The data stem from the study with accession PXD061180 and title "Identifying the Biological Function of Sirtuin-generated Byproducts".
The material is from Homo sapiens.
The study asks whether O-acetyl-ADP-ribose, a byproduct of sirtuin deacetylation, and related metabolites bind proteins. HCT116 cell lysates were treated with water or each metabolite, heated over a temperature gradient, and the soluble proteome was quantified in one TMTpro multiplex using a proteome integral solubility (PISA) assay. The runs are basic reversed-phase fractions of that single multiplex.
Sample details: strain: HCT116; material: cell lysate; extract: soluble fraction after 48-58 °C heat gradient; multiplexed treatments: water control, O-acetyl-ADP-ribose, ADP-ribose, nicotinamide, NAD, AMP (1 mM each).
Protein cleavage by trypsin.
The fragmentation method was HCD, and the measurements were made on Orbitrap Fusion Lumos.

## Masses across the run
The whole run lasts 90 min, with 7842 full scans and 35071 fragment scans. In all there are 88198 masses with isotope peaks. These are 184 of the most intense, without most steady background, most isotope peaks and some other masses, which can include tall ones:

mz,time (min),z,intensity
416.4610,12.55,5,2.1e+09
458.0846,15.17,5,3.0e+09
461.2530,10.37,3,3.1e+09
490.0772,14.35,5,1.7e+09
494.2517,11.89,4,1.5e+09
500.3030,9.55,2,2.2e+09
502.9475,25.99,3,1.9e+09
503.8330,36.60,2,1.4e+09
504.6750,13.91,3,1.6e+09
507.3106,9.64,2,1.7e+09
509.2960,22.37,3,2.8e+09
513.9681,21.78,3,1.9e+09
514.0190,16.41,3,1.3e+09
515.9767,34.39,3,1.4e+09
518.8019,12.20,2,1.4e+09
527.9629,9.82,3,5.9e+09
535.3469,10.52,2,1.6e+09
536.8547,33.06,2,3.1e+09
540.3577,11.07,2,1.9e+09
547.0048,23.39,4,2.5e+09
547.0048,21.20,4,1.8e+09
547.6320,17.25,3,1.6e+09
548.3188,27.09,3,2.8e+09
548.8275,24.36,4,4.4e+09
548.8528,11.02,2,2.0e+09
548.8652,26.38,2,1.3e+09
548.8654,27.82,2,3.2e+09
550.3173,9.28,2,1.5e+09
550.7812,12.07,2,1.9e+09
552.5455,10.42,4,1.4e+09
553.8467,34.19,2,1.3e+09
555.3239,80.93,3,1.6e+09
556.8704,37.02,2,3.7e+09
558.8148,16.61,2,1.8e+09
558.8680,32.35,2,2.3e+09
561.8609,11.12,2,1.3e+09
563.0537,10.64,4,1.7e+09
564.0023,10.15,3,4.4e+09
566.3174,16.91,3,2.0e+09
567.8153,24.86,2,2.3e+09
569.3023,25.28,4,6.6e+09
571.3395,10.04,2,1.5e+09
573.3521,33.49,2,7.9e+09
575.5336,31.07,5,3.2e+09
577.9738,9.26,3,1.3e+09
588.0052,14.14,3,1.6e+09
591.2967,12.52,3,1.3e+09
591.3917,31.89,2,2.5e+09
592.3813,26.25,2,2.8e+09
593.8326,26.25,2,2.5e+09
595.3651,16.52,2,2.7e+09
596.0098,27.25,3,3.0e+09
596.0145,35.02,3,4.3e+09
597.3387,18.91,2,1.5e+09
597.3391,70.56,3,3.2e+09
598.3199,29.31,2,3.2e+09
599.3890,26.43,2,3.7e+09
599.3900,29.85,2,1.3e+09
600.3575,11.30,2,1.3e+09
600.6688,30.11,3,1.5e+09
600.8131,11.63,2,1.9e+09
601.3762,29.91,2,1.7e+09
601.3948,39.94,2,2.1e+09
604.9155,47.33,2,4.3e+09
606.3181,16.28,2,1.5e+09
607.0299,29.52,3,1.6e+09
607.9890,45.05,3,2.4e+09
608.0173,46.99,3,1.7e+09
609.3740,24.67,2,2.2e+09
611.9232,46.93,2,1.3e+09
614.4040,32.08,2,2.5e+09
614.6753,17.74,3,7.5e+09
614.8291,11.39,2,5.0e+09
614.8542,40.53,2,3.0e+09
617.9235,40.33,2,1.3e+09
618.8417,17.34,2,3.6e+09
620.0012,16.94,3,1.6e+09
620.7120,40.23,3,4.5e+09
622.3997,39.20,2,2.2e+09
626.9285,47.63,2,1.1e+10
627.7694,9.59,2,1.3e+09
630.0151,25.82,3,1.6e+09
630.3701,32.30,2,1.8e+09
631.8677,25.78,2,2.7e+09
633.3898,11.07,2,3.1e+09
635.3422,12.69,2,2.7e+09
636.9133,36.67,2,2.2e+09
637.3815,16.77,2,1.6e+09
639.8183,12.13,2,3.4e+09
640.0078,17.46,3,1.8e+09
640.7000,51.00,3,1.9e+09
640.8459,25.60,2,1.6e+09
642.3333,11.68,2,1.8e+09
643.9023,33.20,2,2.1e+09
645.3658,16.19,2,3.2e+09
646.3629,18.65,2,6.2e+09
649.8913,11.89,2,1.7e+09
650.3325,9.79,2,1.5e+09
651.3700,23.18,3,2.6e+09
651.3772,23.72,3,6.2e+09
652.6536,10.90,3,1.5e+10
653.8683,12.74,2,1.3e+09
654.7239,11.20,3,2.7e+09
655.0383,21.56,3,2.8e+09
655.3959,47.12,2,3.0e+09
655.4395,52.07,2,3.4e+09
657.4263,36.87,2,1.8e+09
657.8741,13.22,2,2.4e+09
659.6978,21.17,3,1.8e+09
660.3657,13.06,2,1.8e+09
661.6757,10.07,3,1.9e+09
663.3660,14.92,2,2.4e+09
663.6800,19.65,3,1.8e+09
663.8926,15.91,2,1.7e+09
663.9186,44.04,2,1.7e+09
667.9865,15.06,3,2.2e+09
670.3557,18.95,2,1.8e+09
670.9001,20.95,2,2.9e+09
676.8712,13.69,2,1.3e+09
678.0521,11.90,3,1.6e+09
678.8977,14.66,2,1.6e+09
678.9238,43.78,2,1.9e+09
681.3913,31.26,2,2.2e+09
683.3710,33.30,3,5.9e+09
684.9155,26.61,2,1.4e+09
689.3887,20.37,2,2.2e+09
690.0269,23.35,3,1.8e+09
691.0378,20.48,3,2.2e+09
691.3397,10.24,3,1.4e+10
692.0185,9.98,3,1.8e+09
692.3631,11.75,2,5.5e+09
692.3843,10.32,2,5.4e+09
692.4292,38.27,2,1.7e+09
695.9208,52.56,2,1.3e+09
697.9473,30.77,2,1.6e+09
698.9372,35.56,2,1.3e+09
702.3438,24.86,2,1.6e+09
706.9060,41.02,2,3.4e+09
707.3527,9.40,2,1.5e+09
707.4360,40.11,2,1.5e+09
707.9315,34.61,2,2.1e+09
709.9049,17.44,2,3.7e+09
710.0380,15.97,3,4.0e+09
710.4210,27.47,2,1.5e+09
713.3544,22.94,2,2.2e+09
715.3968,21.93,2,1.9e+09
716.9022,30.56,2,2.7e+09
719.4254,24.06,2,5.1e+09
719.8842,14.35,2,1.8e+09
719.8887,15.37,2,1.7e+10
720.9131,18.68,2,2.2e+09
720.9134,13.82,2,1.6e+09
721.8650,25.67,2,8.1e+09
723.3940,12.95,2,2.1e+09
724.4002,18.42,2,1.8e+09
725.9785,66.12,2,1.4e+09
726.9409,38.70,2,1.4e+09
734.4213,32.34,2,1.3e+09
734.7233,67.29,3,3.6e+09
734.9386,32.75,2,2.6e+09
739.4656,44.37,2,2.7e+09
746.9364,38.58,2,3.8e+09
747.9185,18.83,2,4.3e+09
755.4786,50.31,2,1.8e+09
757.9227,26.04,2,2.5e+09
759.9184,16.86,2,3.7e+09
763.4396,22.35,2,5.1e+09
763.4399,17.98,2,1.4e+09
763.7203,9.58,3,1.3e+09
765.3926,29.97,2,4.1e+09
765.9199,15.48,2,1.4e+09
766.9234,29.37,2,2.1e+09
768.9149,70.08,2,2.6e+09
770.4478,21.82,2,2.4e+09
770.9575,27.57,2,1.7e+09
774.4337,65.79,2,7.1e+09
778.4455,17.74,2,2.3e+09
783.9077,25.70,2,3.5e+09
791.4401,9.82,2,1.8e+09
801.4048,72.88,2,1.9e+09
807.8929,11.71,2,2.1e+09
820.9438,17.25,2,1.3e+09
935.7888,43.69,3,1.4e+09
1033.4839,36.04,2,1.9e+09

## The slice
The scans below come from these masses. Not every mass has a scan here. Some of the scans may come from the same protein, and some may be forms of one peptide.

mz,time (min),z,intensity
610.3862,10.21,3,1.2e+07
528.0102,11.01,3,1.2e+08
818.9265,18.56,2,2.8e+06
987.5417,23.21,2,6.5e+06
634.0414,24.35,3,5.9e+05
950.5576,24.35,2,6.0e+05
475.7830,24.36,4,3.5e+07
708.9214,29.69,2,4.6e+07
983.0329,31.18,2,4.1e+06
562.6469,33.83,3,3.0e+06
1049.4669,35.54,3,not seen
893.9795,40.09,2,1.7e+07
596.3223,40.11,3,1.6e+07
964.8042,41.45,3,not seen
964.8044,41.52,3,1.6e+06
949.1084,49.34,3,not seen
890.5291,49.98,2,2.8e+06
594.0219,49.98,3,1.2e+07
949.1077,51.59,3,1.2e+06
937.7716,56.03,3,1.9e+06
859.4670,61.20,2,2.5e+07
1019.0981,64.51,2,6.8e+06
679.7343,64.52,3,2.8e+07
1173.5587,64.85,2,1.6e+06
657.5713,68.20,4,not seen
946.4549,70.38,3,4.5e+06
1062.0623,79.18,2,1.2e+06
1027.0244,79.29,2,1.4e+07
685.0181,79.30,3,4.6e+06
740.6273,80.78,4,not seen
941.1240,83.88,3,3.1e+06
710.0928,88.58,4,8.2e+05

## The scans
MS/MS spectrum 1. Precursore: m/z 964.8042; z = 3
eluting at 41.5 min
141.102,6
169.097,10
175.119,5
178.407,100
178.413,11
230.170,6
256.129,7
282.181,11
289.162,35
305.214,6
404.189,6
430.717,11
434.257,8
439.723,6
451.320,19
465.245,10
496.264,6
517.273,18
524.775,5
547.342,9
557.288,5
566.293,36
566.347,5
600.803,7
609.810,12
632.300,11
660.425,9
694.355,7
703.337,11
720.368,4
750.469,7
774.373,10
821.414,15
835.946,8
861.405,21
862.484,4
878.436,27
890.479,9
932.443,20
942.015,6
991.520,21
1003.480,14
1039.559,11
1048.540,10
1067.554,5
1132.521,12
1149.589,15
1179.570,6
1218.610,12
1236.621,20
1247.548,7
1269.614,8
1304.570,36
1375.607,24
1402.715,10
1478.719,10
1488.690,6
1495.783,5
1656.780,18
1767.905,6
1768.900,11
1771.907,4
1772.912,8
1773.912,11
What it could be:
- [TMTpro]-C[Carbamidomethyl]TPGTGLGTSPALAGDEAASAADLDNR - 99%
Fragment annotation:
y13 1304.570
b2 566.293
y2 289.162
b6 878.436
y14 1375.607
y8 861.405
b7 991.520
b10 1236.621
y9 932.443
y4 517.273
y17 1656.780
b9 1149.589
b5 821.414
y10 1003.480
y11 1132.521
b10-H2O 1218.610
y5 632.300
y6 703.337
PAL internal 282.181
b8 1048.540
b1 465.245
PA internal 169.097
y7 774.373
TPG internal 256.129
y12 1247.548
y3 404.189
PA-CO internal 141.102
y15 1488.690
whole tag 305.214
y1 175.119
b4 720.368

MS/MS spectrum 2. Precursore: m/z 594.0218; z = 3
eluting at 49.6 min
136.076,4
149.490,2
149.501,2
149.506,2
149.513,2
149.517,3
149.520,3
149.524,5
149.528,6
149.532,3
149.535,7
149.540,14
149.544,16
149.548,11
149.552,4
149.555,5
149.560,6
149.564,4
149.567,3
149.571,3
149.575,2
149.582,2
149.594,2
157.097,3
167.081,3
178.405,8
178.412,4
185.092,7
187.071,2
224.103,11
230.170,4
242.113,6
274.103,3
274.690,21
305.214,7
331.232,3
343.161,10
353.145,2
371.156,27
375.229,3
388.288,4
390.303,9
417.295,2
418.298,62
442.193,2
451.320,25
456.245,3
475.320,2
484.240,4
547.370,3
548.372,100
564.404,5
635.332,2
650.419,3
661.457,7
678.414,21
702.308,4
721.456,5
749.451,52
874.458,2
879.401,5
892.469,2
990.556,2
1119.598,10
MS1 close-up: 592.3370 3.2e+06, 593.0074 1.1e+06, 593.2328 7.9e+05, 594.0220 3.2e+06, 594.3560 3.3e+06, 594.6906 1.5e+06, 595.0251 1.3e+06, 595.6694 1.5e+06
What it could be:
- [TMTpro]-IPYAPSGEIPK[TMTpro] - 99%
Fragment annotation:
y2 548.372
b1 418.298
b4 749.451
PSGE internal 371.156
y1 451.320
y2²⁺ 274.690
b3 678.414
PSG-H2O internal 224.103
b8 1119.598
a1 390.303
whole tag 305.214
y3 661.457
PS internal 185.092
PSG internal 242.113
a4 721.456
Imm-Y 136.076
PSGEI internal 484.240
SGE internal 274.103
PS-CO internal 157.097
a3 650.419
PS-H2O internal 167.081
y3²⁺ 331.232
GE internal 187.071
b7 990.556

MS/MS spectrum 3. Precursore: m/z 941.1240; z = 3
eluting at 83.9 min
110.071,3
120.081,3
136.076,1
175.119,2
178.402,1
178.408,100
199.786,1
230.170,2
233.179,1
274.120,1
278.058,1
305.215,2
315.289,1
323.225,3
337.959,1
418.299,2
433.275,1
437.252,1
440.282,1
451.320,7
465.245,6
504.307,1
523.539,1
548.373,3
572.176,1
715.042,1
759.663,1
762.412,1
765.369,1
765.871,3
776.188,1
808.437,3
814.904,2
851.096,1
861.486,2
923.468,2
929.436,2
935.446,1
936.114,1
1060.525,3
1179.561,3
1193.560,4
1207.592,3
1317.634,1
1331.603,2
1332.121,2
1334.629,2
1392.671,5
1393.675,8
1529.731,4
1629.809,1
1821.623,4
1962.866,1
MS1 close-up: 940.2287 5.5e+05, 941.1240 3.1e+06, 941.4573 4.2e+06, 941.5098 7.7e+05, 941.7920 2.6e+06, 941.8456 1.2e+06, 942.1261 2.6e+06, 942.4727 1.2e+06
What it could be:
- [TMTpro]-C[Carbamidomethyl]PVTVC[Carbamidomethyl]GDVHGQFHDLMELFR - 99%
Fragment annotation:
y11 isotope 1393.675
b1 465.245
y11 1392.671
y12 1529.731
b8 1193.560
y6 808.437
Imm-H 110.071
y8 1060.525
Imm-F 120.081
y9 1207.592
y1 175.119
y7 923.468
whole tag 305.215
y13²⁺ 814.904
b5 861.486
b4 762.412
y12²⁺ 765.369
y10-H2O 1317.634
precursor-NH3³⁺ 935.446
a1 437.252

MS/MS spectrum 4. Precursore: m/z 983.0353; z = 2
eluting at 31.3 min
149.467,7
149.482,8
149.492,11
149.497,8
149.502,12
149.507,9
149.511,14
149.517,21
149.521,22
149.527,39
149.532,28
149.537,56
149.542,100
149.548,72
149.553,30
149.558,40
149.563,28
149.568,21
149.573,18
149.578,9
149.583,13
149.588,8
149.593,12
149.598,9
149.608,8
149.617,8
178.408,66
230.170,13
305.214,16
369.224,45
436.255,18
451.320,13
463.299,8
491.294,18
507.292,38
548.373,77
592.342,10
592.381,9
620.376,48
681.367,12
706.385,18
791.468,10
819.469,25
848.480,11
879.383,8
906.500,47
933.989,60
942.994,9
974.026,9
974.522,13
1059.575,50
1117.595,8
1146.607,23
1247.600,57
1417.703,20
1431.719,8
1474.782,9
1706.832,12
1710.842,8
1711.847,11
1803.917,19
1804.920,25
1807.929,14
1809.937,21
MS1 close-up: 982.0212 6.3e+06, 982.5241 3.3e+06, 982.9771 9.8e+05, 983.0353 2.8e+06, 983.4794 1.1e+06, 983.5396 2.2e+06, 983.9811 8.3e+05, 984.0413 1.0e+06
What it could be:
- [TMTpro]-WTNLSPNGGGEPK[TMTpro] - 99%
Fragment annotation:
y2 548.373
y8 1059.575
b5 906.500
b4 819.469
y9 1146.607
b11 1417.703
b1 491.294
b3 706.385
whole tag 305.214
precursor-NH3²⁺ 974.522
y1 451.320
y6 848.480
a4 791.468
b2 592.342
precursor-H2O²⁺ 974.026
y12 1474.782
a1 463.299
b7 1117.595

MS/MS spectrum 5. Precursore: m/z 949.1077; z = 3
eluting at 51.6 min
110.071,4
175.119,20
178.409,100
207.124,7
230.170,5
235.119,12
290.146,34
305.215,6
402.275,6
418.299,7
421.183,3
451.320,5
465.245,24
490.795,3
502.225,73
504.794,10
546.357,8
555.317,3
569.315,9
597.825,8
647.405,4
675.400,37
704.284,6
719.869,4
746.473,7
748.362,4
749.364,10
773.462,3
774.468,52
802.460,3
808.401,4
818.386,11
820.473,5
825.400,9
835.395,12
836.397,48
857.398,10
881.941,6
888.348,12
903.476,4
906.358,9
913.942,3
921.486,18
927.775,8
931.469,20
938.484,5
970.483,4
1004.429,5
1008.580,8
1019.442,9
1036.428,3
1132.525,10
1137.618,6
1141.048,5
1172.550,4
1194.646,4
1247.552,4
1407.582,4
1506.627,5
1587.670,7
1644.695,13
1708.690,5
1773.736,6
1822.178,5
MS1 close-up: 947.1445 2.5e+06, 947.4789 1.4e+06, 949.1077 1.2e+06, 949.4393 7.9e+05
What it could be:
- [TMTpro]-LQEVPHEGPM[Oxidation]C[Carbamidomethyl]DLLW[Oxidation]SDPDDR - 75%
Fragment annotation:
y4 502.225
b4 774.468
b3 675.400
y2 290.146
y1 175.119
y14-CH4SO 1644.695
PH internal 235.119
y7-H2O 888.348
b12²⁺ 857.398
b6²⁺ 504.794
y9 1132.525
b7²⁺ 569.315
y7 906.358
y8 1019.442
b6 1008.580
precursor-CH4SO³⁺ 927.775
b8²⁺ 597.825
b2 546.357
y13-CH4SO 1587.670
PH-CO internal 207.124
b1 418.299
a4 746.473
b7 1137.618
y15-CH4SO 1773.736
y6 704.284
whole tag 305.215
y14 1708.690
y17-CH4SO²⁺ 1004.429
y10 1247.552
b8 1194.646
y11 1407.582
a3 647.405
Imm-H 110.071
b14²⁺ 970.483
b10²⁺ 719.869
b17²⁺ 1172.550
PHEG internal 421.183
y17²⁺ 1036.428
b13²⁺ 913.942

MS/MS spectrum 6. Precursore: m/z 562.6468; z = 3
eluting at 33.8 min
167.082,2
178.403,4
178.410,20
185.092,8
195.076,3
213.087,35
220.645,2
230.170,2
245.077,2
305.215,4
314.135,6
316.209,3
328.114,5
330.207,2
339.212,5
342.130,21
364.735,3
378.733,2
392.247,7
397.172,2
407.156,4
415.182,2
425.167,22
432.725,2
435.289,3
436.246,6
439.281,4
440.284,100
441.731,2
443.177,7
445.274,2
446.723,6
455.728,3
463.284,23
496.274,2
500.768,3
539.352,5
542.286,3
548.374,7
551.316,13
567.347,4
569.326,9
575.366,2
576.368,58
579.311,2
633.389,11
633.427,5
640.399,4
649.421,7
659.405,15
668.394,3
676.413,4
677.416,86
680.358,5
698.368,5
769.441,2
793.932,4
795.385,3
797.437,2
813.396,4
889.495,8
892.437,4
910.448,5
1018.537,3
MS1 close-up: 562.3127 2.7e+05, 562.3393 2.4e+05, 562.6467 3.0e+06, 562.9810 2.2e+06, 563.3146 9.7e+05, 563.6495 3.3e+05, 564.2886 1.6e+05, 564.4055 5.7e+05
What it could be: unidentified

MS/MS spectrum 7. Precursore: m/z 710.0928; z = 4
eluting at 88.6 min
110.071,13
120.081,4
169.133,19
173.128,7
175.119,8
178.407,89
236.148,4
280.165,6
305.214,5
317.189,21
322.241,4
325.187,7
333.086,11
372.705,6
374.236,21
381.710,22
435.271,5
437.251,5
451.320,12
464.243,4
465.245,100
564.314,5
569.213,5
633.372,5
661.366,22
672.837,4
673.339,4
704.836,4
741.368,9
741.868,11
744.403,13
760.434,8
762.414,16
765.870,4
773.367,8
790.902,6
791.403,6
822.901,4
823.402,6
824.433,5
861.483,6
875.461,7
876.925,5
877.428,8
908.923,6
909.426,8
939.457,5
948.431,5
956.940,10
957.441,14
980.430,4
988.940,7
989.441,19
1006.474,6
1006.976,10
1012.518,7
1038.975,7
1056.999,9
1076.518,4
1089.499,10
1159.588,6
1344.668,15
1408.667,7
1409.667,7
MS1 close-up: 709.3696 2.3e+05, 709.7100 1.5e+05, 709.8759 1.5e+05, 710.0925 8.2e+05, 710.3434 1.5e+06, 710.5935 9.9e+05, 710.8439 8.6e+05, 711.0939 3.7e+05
Compared with scan 3, the neutral mass is about 15.99 Da heavier. Recurring here: scan 3's b1, b4, b5 and y1. Shifted by that mass, divided by the ion's charge: that scan's y6 to 824.433, y7 to 939.457, y8 to 1076.518, y11 to 1408.667, y12²⁺ to 773.367.
What it could be:
- [TMTpro]-C[Carbamidomethyl]PVTVC[Carbamidomethyl]GDVHGQFHDLM[Oxidation]ELFR - 99%
Fragment annotation:
b1 465.245
b3 661.366
b4 762.414
y11-CH4SO 1344.668
y16-CH4SO²⁺ isotope 957.441
b4-H2O 744.403
Imm-H 110.071
C[Carbamidomethyl]GD internal 333.086
y12-CH4SO²⁺ isotope 741.868
y16-CH4SO²⁺ 956.940
y12-CH4SO²⁺ 741.368
y12²⁺ 773.367
y15²⁺ isotope 909.426
y6-CH4SO 760.434
y1 175.119
y15-CH4SO²⁺ isotope 877.428
y7-CH4SO 875.461
y16²⁺ 988.940
y8-CH4SO 1012.518
y11 isotope 1409.667
y11 1408.667
y13²⁺ isotope 823.402
y13-CH4SO²⁺ isotope 791.403
y15²⁺ 908.923
y9-CH4SO 1159.588
y13-CH4SO²⁺ 790.902
b5 861.483
y15-CH4SO²⁺ 876.925
y6 824.433
y3 435.271
a1 437.251
a3 633.372
whole tag 305.214
y4 564.314
y7 939.457
Imm-F 120.081
y11-CH4SO²⁺ isotope 673.339
y13²⁺ 822.901
y8 1076.518
y11-CH4SO²⁺ 672.837
y11²⁺ 704.836
y16-NH3²⁺ 980.430

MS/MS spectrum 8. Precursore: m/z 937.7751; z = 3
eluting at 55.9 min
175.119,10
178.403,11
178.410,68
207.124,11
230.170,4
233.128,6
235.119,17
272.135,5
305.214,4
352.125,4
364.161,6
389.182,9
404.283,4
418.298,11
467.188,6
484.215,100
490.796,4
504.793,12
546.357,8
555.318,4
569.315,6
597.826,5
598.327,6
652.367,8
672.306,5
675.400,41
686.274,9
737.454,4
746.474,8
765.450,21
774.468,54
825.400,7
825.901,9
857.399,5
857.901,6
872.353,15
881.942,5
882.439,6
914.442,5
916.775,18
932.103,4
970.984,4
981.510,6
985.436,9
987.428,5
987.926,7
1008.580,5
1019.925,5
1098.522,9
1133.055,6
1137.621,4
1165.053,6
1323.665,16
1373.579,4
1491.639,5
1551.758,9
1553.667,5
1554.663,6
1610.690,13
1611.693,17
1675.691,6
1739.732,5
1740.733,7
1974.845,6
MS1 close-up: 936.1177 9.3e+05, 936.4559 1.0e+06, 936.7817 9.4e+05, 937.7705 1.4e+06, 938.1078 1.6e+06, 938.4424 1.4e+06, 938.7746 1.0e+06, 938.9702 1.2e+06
What it could be:
- [TMTpro]-LQEVPHEGPM[Oxidation]C[Carbamidomethyl]DLLWSDPDD[Dehydrated]R - 80%
- [TMTpro]-LQEVPHEGPM[Oxidation]C[Carbamidomethyl]DLLWSDPD[Dehydrated]DR - 10%
Fragment annotation, taking the likeliest candidate:
y4 484.215
b4 774.468
b3 675.400
PH internal 235.119
y14-CH4SO isotope 1611.693
y7 872.353
y14-CH4SO 1610.690
b6²⁺ 504.793
b1 418.298
PH-CO internal 207.124
y1 175.119
y9 1098.522
y8 985.436
y6 686.274
a4 746.474
b2 546.357
y15-CH4SO isotope 1740.733
y13-CH4SO isotope 1554.663
PHE internal 364.161
y4-NH3 467.188
b12²⁺ isotope 857.901
b7²⁺ 569.315
b8²⁺ isotope 598.327
y2 272.135
y13-CH4SO 1553.667
y15-CH4SO 1739.732
b6 1008.580
b8²⁺ 597.826
b12²⁺ 857.399
b7 1137.621
y11 1373.579
whole tag 305.214
precursor-NH3³⁺ 932.103

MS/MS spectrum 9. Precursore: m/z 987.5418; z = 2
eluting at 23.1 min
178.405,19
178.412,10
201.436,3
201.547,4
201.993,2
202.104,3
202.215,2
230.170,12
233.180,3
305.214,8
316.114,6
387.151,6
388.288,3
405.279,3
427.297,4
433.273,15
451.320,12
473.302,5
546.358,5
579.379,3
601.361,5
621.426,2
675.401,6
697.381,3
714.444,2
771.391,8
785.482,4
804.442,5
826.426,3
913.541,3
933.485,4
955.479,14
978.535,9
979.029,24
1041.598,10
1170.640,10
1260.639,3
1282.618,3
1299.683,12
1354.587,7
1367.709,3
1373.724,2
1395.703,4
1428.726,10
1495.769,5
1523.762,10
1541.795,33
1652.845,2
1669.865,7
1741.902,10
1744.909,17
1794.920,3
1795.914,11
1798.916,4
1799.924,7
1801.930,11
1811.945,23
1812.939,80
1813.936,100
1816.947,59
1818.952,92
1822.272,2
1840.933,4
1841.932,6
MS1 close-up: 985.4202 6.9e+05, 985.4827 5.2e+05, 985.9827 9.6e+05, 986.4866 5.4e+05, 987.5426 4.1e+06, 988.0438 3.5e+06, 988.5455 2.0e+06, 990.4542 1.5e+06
What it could be: unassigned

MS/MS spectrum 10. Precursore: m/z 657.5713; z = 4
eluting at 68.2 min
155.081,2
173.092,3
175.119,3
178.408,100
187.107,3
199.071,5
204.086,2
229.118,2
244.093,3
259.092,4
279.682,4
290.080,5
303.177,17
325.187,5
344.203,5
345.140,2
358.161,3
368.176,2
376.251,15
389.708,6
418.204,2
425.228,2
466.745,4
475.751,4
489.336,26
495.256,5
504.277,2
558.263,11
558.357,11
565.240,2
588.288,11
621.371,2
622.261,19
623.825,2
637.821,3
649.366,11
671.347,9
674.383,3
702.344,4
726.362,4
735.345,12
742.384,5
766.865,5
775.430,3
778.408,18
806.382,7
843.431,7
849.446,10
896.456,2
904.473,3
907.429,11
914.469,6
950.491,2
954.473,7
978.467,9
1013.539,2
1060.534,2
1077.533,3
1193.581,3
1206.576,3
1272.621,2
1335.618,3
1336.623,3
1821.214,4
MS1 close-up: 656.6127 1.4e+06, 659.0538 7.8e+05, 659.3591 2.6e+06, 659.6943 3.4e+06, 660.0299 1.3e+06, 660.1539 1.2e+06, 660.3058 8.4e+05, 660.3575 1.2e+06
What it could be:
- [TMTpro]-ALC[Carbamidomethyl]EATGADVEEVATAIGM[Oxidation]DQR - 99%
Fragment annotation:
b2 489.336
y5 622.261
b4 778.408
y2 303.177
b1 376.251
y6 735.345
y8 907.429
y5-CH4SO 558.263
b3 649.366
b5 849.446
y9 978.467
y6-CH4SO 671.347
y8-CH4SO 843.431
y7 806.382
y9-CH4SO 914.469
y7-CH4SO 742.384
GAD internal 244.093
y12 isotope 1336.623
VEE internal 358.161
y10 1077.533
y11 1206.576
y12 1335.618
y1 175.119
b9 1193.581
TGAD internal 345.140
y4 565.240
y6²⁺ 368.176
b6 950.491
b8-H2O 1060.534
y10-CH4SO 1013.539
y3 418.204
a3 621.371

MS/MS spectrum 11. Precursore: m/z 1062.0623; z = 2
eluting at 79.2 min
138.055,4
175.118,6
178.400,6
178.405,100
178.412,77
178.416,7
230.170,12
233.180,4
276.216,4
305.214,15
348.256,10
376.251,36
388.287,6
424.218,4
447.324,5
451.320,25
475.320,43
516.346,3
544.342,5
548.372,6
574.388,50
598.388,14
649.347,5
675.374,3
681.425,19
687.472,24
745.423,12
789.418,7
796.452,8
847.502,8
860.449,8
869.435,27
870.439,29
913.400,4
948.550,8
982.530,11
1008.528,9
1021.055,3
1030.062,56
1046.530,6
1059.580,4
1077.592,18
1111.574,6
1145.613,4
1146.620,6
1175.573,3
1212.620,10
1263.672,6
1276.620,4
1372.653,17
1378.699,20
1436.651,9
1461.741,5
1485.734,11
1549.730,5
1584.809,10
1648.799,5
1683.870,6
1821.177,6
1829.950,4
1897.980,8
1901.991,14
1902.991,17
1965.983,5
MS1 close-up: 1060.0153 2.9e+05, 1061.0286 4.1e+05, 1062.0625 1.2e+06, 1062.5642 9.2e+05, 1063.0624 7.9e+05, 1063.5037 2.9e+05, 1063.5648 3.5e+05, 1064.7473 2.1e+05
What it could be:
- [TMTpro]-AVVIC[Carbamidomethyl]TEWDM[Oxidation]FK[TMTpro] - 99%
Fragment annotation:
precursor-CH4SO²⁺ 1030.062
b3 574.388
b2 475.320
b1 376.251
y1 451.320
b4 687.472
b9 1378.699
y3-CH4SO 681.425
b7 1077.592
y8-CH4SO 1372.653
whole tag 305.214
y2 598.388
y3 745.423
y5-CH4SO 982.530
y9-CH4SO 1485.734
y10-CH4SO 1584.809
a1 348.256
y7-CH4SO 1212.620
y8 1436.651
b5 847.502
y4-CH4SO 796.452
y4 860.449
b6 948.550
y11-CH4SO 1683.870
b8 1263.672
y5 1046.530
y6-CH4SO 1111.574
a2 447.324
b10-CH4SO 1461.741
y10 1648.799
y9 1549.730
y7 1276.620
b7-H2O 1059.580
y6 1175.573

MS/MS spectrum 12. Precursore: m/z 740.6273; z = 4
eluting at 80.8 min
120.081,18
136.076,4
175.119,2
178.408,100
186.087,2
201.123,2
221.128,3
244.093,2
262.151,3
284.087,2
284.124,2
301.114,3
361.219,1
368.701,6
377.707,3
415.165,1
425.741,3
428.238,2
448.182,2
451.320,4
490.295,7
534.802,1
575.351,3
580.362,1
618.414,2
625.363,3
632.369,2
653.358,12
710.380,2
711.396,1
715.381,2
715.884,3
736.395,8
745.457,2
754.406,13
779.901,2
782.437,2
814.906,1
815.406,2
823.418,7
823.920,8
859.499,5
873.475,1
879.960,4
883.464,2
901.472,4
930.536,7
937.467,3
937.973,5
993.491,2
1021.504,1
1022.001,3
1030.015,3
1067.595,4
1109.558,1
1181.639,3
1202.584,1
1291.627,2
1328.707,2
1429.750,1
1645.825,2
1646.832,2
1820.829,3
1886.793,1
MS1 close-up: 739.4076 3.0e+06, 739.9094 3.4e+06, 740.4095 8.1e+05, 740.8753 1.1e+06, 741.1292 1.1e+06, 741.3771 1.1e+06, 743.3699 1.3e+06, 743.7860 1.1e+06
What it could be:
- [TMTpro]-GAGYTFGQDISETFNHANGLTLVSR - 99%
Fragment annotation:
Imm-F 120.081
b5 754.406
b4 653.358
b5-H2O 736.395
y15²⁺ isotope 823.920
b3 490.295
y9 930.536
y15²⁺ 823.418
y8 859.499
y17²⁺ isotope 937.973
y16²⁺ 879.960
y10 1067.595
Imm-Y 136.076
b6 901.472
y11 1181.639
y19²⁺ 1030.015
y17²⁺ 937.467
GQD internal 301.114
y13²⁺ isotope 715.884
a4 625.363
y2 262.151
y5 575.351
y19-NH3²⁺ isotope 1022.001
y1 175.119
y7 745.457
y13²⁺ 715.381
y12 1328.707
y15-NH3²⁺ isotope 815.406
y15 isotope 1646.832
GQ internal 186.087
y14²⁺ 779.901
FGQD internal 448.182
IS internal 201.123
QD internal 244.093
b22-NH3²⁺ 1291.627
b6-H2O 883.464
y15 1645.825
y15-NH3²⁺ 814.906
a6 873.475
y13 1429.750
y19-NH3²⁺ 1021.504
y3 361.219

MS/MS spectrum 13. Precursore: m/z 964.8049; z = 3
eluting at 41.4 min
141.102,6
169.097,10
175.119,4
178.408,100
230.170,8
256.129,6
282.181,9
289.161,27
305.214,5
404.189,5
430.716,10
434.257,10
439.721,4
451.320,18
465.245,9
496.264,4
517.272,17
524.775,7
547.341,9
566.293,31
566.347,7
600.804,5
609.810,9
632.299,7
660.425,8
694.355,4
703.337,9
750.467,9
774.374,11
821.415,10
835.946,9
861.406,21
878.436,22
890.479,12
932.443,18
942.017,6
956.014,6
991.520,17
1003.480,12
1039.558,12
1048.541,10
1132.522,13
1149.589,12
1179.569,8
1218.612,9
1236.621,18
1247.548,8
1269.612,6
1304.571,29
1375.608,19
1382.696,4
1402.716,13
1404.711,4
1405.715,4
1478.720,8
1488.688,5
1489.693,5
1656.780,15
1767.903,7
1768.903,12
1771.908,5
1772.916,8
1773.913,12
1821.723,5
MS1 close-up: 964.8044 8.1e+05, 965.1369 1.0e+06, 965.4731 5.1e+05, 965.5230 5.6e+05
Same precursor as scan 1 and at about the same time. The peaks in common include scan 1's y9, y10, y11, y12, y13, y14, y15 and y17.
What it could be:
- [TMTpro]-C[Carbamidomethyl]TPGTGLGTSPALAGDEAASAADLDNR - 99%
Fragment annotation:
b2 566.293
y13 1304.571
y2 289.161
b6 878.436
y8 861.406
y14 1375.608
b10 1236.621
y9 932.443
y4 517.272
b7 991.520
y17 1656.780
y11 1132.522
b9 1149.589
y10 1003.480
y7 774.374
b8 1048.541
b5 821.415
PA internal 169.097
b1 465.245
b10-H2O 1218.612
y6 703.337
PAL internal 282.181
y12 1247.548
y5 632.299
TPG internal 256.129
PA-CO internal 141.102
y15 isotope 1489.693
whole tag 305.214
y15 1488.688
y3 404.189
y1 175.119
b12 isotope 1405.715
b12 1404.711

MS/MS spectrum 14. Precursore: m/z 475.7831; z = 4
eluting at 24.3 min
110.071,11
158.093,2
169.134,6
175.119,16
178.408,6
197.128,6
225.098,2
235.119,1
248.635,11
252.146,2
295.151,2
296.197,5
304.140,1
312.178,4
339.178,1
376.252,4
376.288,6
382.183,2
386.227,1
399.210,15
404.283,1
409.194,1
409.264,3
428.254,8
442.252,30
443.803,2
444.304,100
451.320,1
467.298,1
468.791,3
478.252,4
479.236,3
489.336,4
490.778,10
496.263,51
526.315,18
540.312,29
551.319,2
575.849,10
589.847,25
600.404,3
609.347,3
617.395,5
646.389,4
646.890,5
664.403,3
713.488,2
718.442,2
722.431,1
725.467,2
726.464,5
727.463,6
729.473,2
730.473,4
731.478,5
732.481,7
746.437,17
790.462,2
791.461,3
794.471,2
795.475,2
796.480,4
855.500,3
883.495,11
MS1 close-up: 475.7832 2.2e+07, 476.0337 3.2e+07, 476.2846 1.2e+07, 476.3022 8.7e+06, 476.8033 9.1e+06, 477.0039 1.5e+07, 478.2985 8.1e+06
What it could be:
- [TMTpro]-AIQEHPVVLLPSHR - 99%
Fragment annotation:
y4 496.263
b5²⁺ 442.252
b7²⁺ 540.312
b8²⁺ 589.847
b4 746.437
y1 175.119
y3 399.210
b5 883.495
Imm-H 110.071
y4²⁺ 248.635
b6²⁺ 490.778
PV-CO internal 169.134
PV internal 197.128
PVV internal 296.197
b9²⁺ isotope 646.890
b3 617.395
y2 312.178
y4-H2O 478.252
b9²⁺ 646.389
b1 376.252
b2 489.336
y4-NH3 479.236
y5 609.347
a5 855.500
SH internal 225.098
y2-NH3 295.151
y3-NH3 382.183
y1-NH3 158.093
a4 718.442
y6 722.431
HP internal 235.119

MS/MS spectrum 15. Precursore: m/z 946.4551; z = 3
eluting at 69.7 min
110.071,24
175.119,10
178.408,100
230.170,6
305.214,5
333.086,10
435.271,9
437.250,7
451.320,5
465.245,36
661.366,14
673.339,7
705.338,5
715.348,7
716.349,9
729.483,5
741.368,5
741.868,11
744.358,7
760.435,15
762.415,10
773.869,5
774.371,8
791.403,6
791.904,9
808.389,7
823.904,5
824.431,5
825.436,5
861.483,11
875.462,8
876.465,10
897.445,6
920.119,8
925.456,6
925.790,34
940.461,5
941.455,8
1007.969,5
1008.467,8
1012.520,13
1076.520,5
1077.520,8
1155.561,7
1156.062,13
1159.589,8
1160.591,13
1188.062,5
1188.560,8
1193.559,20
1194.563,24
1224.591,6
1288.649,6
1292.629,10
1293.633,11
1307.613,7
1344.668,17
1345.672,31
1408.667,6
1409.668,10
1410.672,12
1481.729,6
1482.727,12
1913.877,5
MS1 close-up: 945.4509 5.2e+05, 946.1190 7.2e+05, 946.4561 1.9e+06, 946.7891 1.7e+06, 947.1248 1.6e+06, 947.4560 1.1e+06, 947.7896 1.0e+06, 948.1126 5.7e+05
The same neutral mass as scan 7, at another charge, but 19 min earlier. Recurring here: scan 7's b3, b4, b5, y1, y3, y6, y8 and y11.
What it could be:
- [TMTpro]-C[Carbamidomethyl]PVTVC[Carbamidomethyl]GDVHGQFHDLM[Oxidation]ELFR - 99%
Fragment annotation:
b1 465.245
b8 isotope 1194.563
Imm-H 110.071
b8 1193.559
y11-CH4SO 1344.668
y6-CH4SO 760.435
b3 661.366
y8-CH4SO 1012.520
y11 2nd isotope 1410.672
b9 isotope 1293.633
b5 861.483
b4 762.415
b9 1292.629
y11 isotope 1409.668
C[Carbamidomethyl]GD internal 333.086
y1 175.119
y3 435.271
y7-CH4SO 875.462
y9-CH4SO 1159.589
a1 437.250
b10²⁺ 715.348
y11 1408.667
y12-CH4SO 1481.729
whole tag 305.214
y8 1076.520
y6 isotope 825.436
y6 824.431

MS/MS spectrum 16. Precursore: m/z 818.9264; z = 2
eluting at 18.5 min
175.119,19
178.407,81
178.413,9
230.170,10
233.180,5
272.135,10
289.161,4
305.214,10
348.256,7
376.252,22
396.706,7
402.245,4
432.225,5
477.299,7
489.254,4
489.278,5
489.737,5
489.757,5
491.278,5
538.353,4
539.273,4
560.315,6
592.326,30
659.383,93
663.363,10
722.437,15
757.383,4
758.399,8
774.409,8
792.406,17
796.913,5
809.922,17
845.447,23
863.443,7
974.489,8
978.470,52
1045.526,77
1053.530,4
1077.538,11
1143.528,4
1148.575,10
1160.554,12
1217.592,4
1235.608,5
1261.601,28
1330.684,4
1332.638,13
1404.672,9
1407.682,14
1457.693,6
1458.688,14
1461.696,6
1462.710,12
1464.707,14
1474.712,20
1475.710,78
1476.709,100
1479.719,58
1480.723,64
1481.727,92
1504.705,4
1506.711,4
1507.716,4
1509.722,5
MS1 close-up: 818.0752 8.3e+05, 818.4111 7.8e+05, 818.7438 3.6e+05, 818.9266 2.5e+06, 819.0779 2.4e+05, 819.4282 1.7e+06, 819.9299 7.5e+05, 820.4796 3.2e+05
What it could be:
- [TMTpro]-ATDAEADVASLNR - 99%
Fragment annotation:
y6 659.383
y10 1045.526
b7 978.470
b3 592.326
y12 1261.601
y8 845.447
b1 376.252
y1 175.119
precursor-H2O²⁺ 809.922
b5 792.406
y11 1160.554
b8 1077.538
b9 1148.575
y2-NH3 272.135
b4 663.363
whole tag 305.214
y9 974.489
y7 774.409
b2 477.299
b6 863.443
a1 348.256
y5 560.315
b10 1235.608
y4 489.278
b10-H2O 1217.592
y2 289.161
y3 402.245
y11-NH3 1143.528
y7-NH3 757.383
b11-H2O 1330.684

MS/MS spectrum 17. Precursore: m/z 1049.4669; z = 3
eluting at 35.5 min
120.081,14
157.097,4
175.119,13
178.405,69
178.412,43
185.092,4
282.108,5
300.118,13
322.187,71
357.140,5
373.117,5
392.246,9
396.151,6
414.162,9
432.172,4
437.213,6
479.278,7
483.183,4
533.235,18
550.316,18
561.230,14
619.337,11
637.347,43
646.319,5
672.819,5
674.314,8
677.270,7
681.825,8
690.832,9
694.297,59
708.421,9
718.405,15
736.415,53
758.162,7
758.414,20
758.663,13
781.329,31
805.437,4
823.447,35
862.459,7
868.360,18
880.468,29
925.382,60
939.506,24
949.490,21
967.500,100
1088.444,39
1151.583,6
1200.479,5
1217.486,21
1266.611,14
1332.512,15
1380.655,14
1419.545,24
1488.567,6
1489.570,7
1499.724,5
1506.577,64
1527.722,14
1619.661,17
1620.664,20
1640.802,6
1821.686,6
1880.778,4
What it could be:
- [TMTpro]-SSASVSGSPSDGGFISSDEYGSSPC[Carbamidomethyl]DFR - 99%
Fragment annotation:
b8 967.500
y2 322.187
y13 1506.577
y8 925.382
y5 694.297
b5 736.415
b4 637.347
y9 1088.444
b6 823.447
y6 781.329
b7 880.468
y12 1419.545
a8 939.506
y10 1217.486
b8-H2O 949.490
y14 isotope 1620.664
b3 550.316
y7 868.360
y14 1619.661
y11 1332.512
b5-H2O 718.405
b14 1527.722
b13 1380.655
b11 1266.611
PSDGGF internal 561.230
Imm-F 120.081
y1 175.119
PSD internal 300.118
b4-H2O 619.337
PSDGG internal 414.162
a5 708.421
b1 392.246
b7-H2O 862.459
y5-NH3 677.270
b2 479.278
y13-H2O isotope 1489.570
y13-H2O 1488.567
b15 1640.802
y3 437.213
b10 1151.583
PSD-H2O internal 282.108
a14 1499.724
PC[Carbamidomethyl]D internal 373.117
PSDG internal 357.140
SP internal 185.092
b6-H2O 805.437
y17 1880.778
SP-CO internal 157.097

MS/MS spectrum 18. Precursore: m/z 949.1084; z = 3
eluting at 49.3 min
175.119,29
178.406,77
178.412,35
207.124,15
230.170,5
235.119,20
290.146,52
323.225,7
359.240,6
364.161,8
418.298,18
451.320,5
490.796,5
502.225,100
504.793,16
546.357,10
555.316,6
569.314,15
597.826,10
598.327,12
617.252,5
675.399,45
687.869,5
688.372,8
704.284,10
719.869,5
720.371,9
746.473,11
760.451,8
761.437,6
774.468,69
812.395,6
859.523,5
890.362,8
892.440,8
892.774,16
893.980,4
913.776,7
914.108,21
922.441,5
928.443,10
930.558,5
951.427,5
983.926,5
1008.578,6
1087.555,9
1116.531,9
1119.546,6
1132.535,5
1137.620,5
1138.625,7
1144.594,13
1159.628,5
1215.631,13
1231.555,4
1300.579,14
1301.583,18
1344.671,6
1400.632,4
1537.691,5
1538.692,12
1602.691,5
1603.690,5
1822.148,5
What it could be:
- [TMTpro]-LQEVPHEGP[Oxidation]M[Oxidation]C[Carbamidomethyl]DLLWSDPDDR - 60%
Fragment annotation:
y4 502.225
b4 774.468
y2 290.146
b3 675.399
y1 175.119
PH internal 235.119
b1 418.298
b6²⁺ 504.793
b7²⁺ 569.314
PH-CO internal 207.124
b8²⁺ isotope 598.327
a4 746.473
b2 546.357
y6 704.284
b8²⁺ 597.826
y9 1116.531
y7 890.362
PHE internal 364.161
b7 isotope 1138.625
b6 1008.578
y5 617.252
b7 1137.620
y10 1231.555

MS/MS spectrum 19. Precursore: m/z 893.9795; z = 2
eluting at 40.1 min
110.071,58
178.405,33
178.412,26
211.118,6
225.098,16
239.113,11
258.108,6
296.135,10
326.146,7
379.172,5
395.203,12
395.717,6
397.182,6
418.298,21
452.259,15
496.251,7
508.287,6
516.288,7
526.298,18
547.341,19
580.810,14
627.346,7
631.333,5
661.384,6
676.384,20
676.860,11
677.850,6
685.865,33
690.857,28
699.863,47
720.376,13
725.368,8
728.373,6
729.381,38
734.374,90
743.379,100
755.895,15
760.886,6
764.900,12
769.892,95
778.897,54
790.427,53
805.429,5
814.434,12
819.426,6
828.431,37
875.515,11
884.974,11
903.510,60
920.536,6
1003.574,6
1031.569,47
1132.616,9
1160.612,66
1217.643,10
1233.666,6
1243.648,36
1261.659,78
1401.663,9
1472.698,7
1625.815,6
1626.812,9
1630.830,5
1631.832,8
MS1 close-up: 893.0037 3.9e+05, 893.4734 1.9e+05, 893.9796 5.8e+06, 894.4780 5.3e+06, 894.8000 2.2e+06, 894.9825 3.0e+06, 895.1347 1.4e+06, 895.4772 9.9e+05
What it could be:
- [TMTpro]-LEENLQETHSAVL - 99%
Fragment annotation:
b10²⁺ 743.379
b11-H2O²⁺ 769.892
b10-H2O²⁺ 734.374
b8 1261.659
b7 1160.612
b5 903.510
Imm-H 110.071
b11²⁺ 778.897
b4 790.427
b9²⁺ 699.863
b6 1031.569
b12²⁺ 828.431
b8-H2O 1243.648
b9-H2O²⁺ 690.857
b1 418.298
b3 676.384
b2 547.341
y5 526.298
HS internal 225.098
HSAV internal 395.203
TH internal 239.113
precursor-H2O²⁺ 884.974
a5 875.515
HSA internal 296.135
a7 1132.616
THS internal 326.146
y6 627.346
a8 1233.666
TH-CO internal 211.118
QE internal 258.108
THSA internal 397.182
a6 1003.574
y5-H2O 508.287
b12-H2O²⁺ 819.426

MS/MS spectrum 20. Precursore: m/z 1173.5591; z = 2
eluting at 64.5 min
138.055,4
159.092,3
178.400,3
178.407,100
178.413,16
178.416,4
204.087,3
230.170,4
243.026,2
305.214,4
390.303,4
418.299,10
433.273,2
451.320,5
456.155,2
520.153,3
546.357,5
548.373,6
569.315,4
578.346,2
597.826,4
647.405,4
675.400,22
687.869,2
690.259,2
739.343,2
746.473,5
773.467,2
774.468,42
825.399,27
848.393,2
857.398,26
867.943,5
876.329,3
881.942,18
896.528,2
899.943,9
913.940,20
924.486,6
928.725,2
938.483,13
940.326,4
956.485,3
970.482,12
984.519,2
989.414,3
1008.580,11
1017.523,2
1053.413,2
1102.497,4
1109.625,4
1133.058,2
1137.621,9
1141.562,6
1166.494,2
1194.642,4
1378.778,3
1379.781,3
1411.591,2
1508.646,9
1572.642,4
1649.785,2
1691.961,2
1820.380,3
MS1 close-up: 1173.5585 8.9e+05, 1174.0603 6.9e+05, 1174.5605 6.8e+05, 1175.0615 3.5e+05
What it could be:
- [TMTpro]-LQEVPHEGPM[Oxidation]C[Carbamidomethyl]DLLWSD - 98%
Fragment annotation:
b4 774.468
b12²⁺ 857.398
b3 675.400
b13²⁺ 913.940
b14²⁺ 970.482
b6 1008.580
b1 418.299
b7 1137.621
y13-CH4SO 1508.646
precursor-CH4SO²⁺ 1141.562
b2 546.357
a4 746.473
b8 1194.642
y13 1572.642
b8²⁺ 597.826
a1 390.303
a3 647.405
whole tag 305.214
a7 1109.625
Imm-W 159.092
PM[Oxidation]C[Carbamidomethyl]D internal 520.153
b12-H2O²⁺ 848.393
b12-CH4SO 1649.785
y12-CH4SO 1411.591

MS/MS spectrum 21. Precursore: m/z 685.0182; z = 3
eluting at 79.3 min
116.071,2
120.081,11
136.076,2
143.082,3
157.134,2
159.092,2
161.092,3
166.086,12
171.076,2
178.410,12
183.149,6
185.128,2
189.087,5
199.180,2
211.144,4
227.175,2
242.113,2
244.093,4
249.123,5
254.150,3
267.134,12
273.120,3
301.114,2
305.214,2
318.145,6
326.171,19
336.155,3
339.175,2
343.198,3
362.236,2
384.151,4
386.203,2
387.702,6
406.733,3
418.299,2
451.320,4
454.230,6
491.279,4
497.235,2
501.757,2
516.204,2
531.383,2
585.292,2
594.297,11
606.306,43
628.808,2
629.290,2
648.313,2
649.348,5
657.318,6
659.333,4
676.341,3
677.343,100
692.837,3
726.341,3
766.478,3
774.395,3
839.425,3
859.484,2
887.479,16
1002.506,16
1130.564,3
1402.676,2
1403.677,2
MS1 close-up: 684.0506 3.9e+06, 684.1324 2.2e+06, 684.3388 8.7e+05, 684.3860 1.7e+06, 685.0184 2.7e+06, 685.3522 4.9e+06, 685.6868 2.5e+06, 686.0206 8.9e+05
What it could be:
- [TMTpro]-GEDAPLDQGSGAILASTF - 99%
Fragment annotation:
b4 677.343
b3 606.306
PLD internal 326.171
b6 887.479
b7 1002.506
y1 166.086
y2 267.134
Imm-F 120.081
PLDQ internal 454.230
PL-CO internal 183.149
y2-H2O 249.123
ST internal 189.087
a4 649.348
b4-H2O 659.333
DQ internal 244.093
b2 491.279
PL internal 211.144
ST-CO internal 161.092
b8 1130.564
QGS internal 273.120
y3-H2O 336.155
b5 774.395
a6 859.484
AI internal 185.128
b12 isotope 1403.677
whole tag 305.214
b12 1402.676
AI-CO internal 157.134
IL internal 227.175
IL-CO internal 199.180
ST-H2O internal 171.076
b1 362.236
DQG internal 301.114

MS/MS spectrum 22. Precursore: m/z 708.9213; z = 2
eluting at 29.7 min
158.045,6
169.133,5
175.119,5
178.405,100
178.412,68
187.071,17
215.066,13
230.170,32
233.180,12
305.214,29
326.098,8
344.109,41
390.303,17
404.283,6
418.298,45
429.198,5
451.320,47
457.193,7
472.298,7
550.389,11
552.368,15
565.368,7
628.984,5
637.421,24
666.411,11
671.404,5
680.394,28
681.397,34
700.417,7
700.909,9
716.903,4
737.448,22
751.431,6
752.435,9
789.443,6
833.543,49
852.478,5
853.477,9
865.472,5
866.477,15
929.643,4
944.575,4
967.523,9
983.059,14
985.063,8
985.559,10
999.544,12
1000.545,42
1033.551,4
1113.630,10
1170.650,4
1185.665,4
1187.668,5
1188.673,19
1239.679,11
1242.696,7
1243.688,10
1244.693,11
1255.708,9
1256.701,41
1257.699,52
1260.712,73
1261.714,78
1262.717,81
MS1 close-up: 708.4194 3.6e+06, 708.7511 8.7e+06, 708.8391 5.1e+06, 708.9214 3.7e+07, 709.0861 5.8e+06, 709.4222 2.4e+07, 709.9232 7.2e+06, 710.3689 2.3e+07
What it could be:
- [TMTpro]-IFDANTK[TMTpro] - 99%
Fragment annotation:
y1 451.320
b1 418.298
whole tag 305.214
b3 680.394
y4 737.448
a1 390.303
y2 552.368
y6 999.544
y3 666.411
b2 565.368
b4 751.431
b5 865.472
y5 852.478

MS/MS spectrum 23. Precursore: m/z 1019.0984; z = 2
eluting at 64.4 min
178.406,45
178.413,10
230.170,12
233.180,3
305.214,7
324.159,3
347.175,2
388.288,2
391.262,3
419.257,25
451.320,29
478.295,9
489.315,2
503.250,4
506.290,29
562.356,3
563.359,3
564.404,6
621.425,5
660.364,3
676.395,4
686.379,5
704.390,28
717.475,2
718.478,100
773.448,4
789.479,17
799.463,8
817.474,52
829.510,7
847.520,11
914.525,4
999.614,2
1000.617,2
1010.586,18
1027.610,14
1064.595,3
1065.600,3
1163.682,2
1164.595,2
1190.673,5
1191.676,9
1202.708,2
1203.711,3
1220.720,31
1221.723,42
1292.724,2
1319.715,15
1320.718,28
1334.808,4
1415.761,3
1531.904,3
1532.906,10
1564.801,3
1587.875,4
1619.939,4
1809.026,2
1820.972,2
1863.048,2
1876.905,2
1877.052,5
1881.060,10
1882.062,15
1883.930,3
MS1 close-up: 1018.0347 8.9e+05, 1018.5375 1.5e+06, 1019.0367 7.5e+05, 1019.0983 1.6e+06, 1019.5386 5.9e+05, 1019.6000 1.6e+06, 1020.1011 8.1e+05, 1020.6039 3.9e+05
What it could be:
- [TMTpro]-NSPTLPIYEPGLK[TMTpro] - 99%
Fragment annotation:
y4 718.478
b5 817.474
y8 isotope 1221.723
y8 1220.720
b2 506.290
y1 451.320
b4 704.390
b1 419.257
y6 1010.586
a5 789.479
b9 1319.715
b7 1027.610
y5 847.520
a2 478.295
b5-H2O 799.463
whole tag 305.214
y5-H2O 829.510
y2 564.404
b4-H2O 686.379
b8 1190.673
y3 621.425
a4 676.395
PIYE internal 503.250
b6 914.525
a1 391.262
y11 1531.904
a7 isotope 1000.617
y8-H2O 1202.708
a7 999.614

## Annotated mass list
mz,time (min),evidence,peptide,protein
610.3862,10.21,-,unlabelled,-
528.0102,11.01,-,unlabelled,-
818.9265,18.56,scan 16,[TMTpro]-ATDAEADVASLNR,TPM2 (or a close relative)
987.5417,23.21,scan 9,unlabelled,-
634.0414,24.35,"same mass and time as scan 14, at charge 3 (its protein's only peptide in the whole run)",[TMTpro]-AIQEHPVVLLPSHR,GNPAT (rests on one peptide)
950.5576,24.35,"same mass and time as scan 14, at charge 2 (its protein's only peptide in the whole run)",[TMTpro]-AIQEHPVVLLPSHR,GNPAT (rests on one peptide)
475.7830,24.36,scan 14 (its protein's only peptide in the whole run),[TMTpro]-AIQEHPVVLLPSHR,GNPAT (rests on one peptide)
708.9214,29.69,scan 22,[TMTpro]-IFDANTK[TMTpro],UGDH
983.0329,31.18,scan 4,[TMTpro]-WTNLSPNGGGEPK[TMTpro],SOD2
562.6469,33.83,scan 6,unlabelled,-
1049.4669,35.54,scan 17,[TMTpro]-SSASVSGSPSDGGFISSDEYGSSPC[Carbamidomethyl]DFR,IRS1
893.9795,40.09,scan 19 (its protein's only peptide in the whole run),[TMTpro]-LEENLQETHSAVL,SLC35F2 (rests on one peptide)
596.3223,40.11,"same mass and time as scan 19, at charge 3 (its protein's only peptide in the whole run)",[TMTpro]-LEENLQETHSAVL,SLC35F2 (rests on one peptide)
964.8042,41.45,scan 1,[TMTpro]-C[Carbamidomethyl]TPGTGLGTSPALAGDEAASAADLDNR,IRS1
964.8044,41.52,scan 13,[TMTpro]-C[Carbamidomethyl]TPGTGLGTSPALAGDEAASAADLDNR,IRS1
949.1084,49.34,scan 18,[TMTpro]-LQEVPHEGP[Oxidation]M[Oxidation]C[Carbamidomethyl]DLLWSDPDDR (uncertain),"PPP2CA (or a close relative), if the peptide is right"
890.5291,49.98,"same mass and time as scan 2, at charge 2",[TMTpro]-IPYAPSGEIPK[TMTpro],UGDH
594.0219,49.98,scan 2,[TMTpro]-IPYAPSGEIPK[TMTpro],UGDH
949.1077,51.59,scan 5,[TMTpro]-LQEVPHEGPM[Oxidation]C[Carbamidomethyl]DLLW[Oxidation]SDPDDR (uncertain),"PPP2CA (or a close relative), if the peptide is right"
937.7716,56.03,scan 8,[TMTpro]-LQEVPHEGPM[Oxidation]C[Carbamidomethyl]DLLWSDPDD[Dehydrated]R (site uncertain),PPP2CA (or a close relative)
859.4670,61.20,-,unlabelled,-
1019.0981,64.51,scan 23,[TMTpro]-NSPTLPIYEPGLK[TMTpro],UGDH
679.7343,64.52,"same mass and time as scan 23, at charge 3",[TMTpro]-NSPTLPIYEPGLK[TMTpro],UGDH
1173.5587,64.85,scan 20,[TMTpro]-LQEVPHEGPM[Oxidation]C[Carbamidomethyl]DLLWSD,PPP2CA (or a close relative)
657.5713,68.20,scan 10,[TMTpro]-ALC[Carbamidomethyl]EATGADVEEVATAIGM[Oxidation]DQR,UGDH
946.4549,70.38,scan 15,[TMTpro]-C[Carbamidomethyl]PVTVC[Carbamidomethyl]GDVHGQFHDLM[Oxidation]ELFR,PPP2CA (or a close relative)
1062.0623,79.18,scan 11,[TMTpro]-AVVIC[Carbamidomethyl]TEWDM[Oxidation]FK[TMTpro],UGDH
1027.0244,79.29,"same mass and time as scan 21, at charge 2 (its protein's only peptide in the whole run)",[TMTpro]-GEDAPLDQGSGAILASTF,WDR4 (rests on one peptide)
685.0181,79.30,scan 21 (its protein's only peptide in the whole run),[TMTpro]-GEDAPLDQGSGAILASTF,WDR4 (rests on one peptide)
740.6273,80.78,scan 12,[TMTpro]-GAGYTFGQDISETFNHANGLTLVSR,PPP2CA (or a close relative)
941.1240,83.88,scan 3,[TMTpro]-C[Carbamidomethyl]PVTVC[Carbamidomethyl]GDVHGQFHDLMELFR,PPP2CA (or a close relative)
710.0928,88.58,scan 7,[TMTpro]-C[Carbamidomethyl]PVTVC[Carbamidomethyl]GDVHGQFHDLM[Oxidation]ELFR,PPP2CA (or a close relative)

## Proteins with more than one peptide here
- Scans 1, 13 and 17: 2 peptides of Insulin receptor substrate 1 (IRS1, P35568). These scans cover residues 412-439 and 494-520 of its 1242 residues.
- Scans 2, 10, 11, 22 and 23: 5 peptides of UDP-glucose 6-dehydrogenase (UGDH, O60701). These scans cover residues 46-58, 143-149, 239-260, 410-421 and 471-481 of its 494 residues.
- Scans 3, 7, 8, 12, 15 and 20: 4 peptides of Serine/threonine-protein phosphatase 2A catalytic subunit alpha isoform (PPP2CA, P67775). These scans cover residues 50-70, 186-206 and 215-239 of its 309 residues. Each could also come from a close relative. Scans 5 and 18 may belong here too.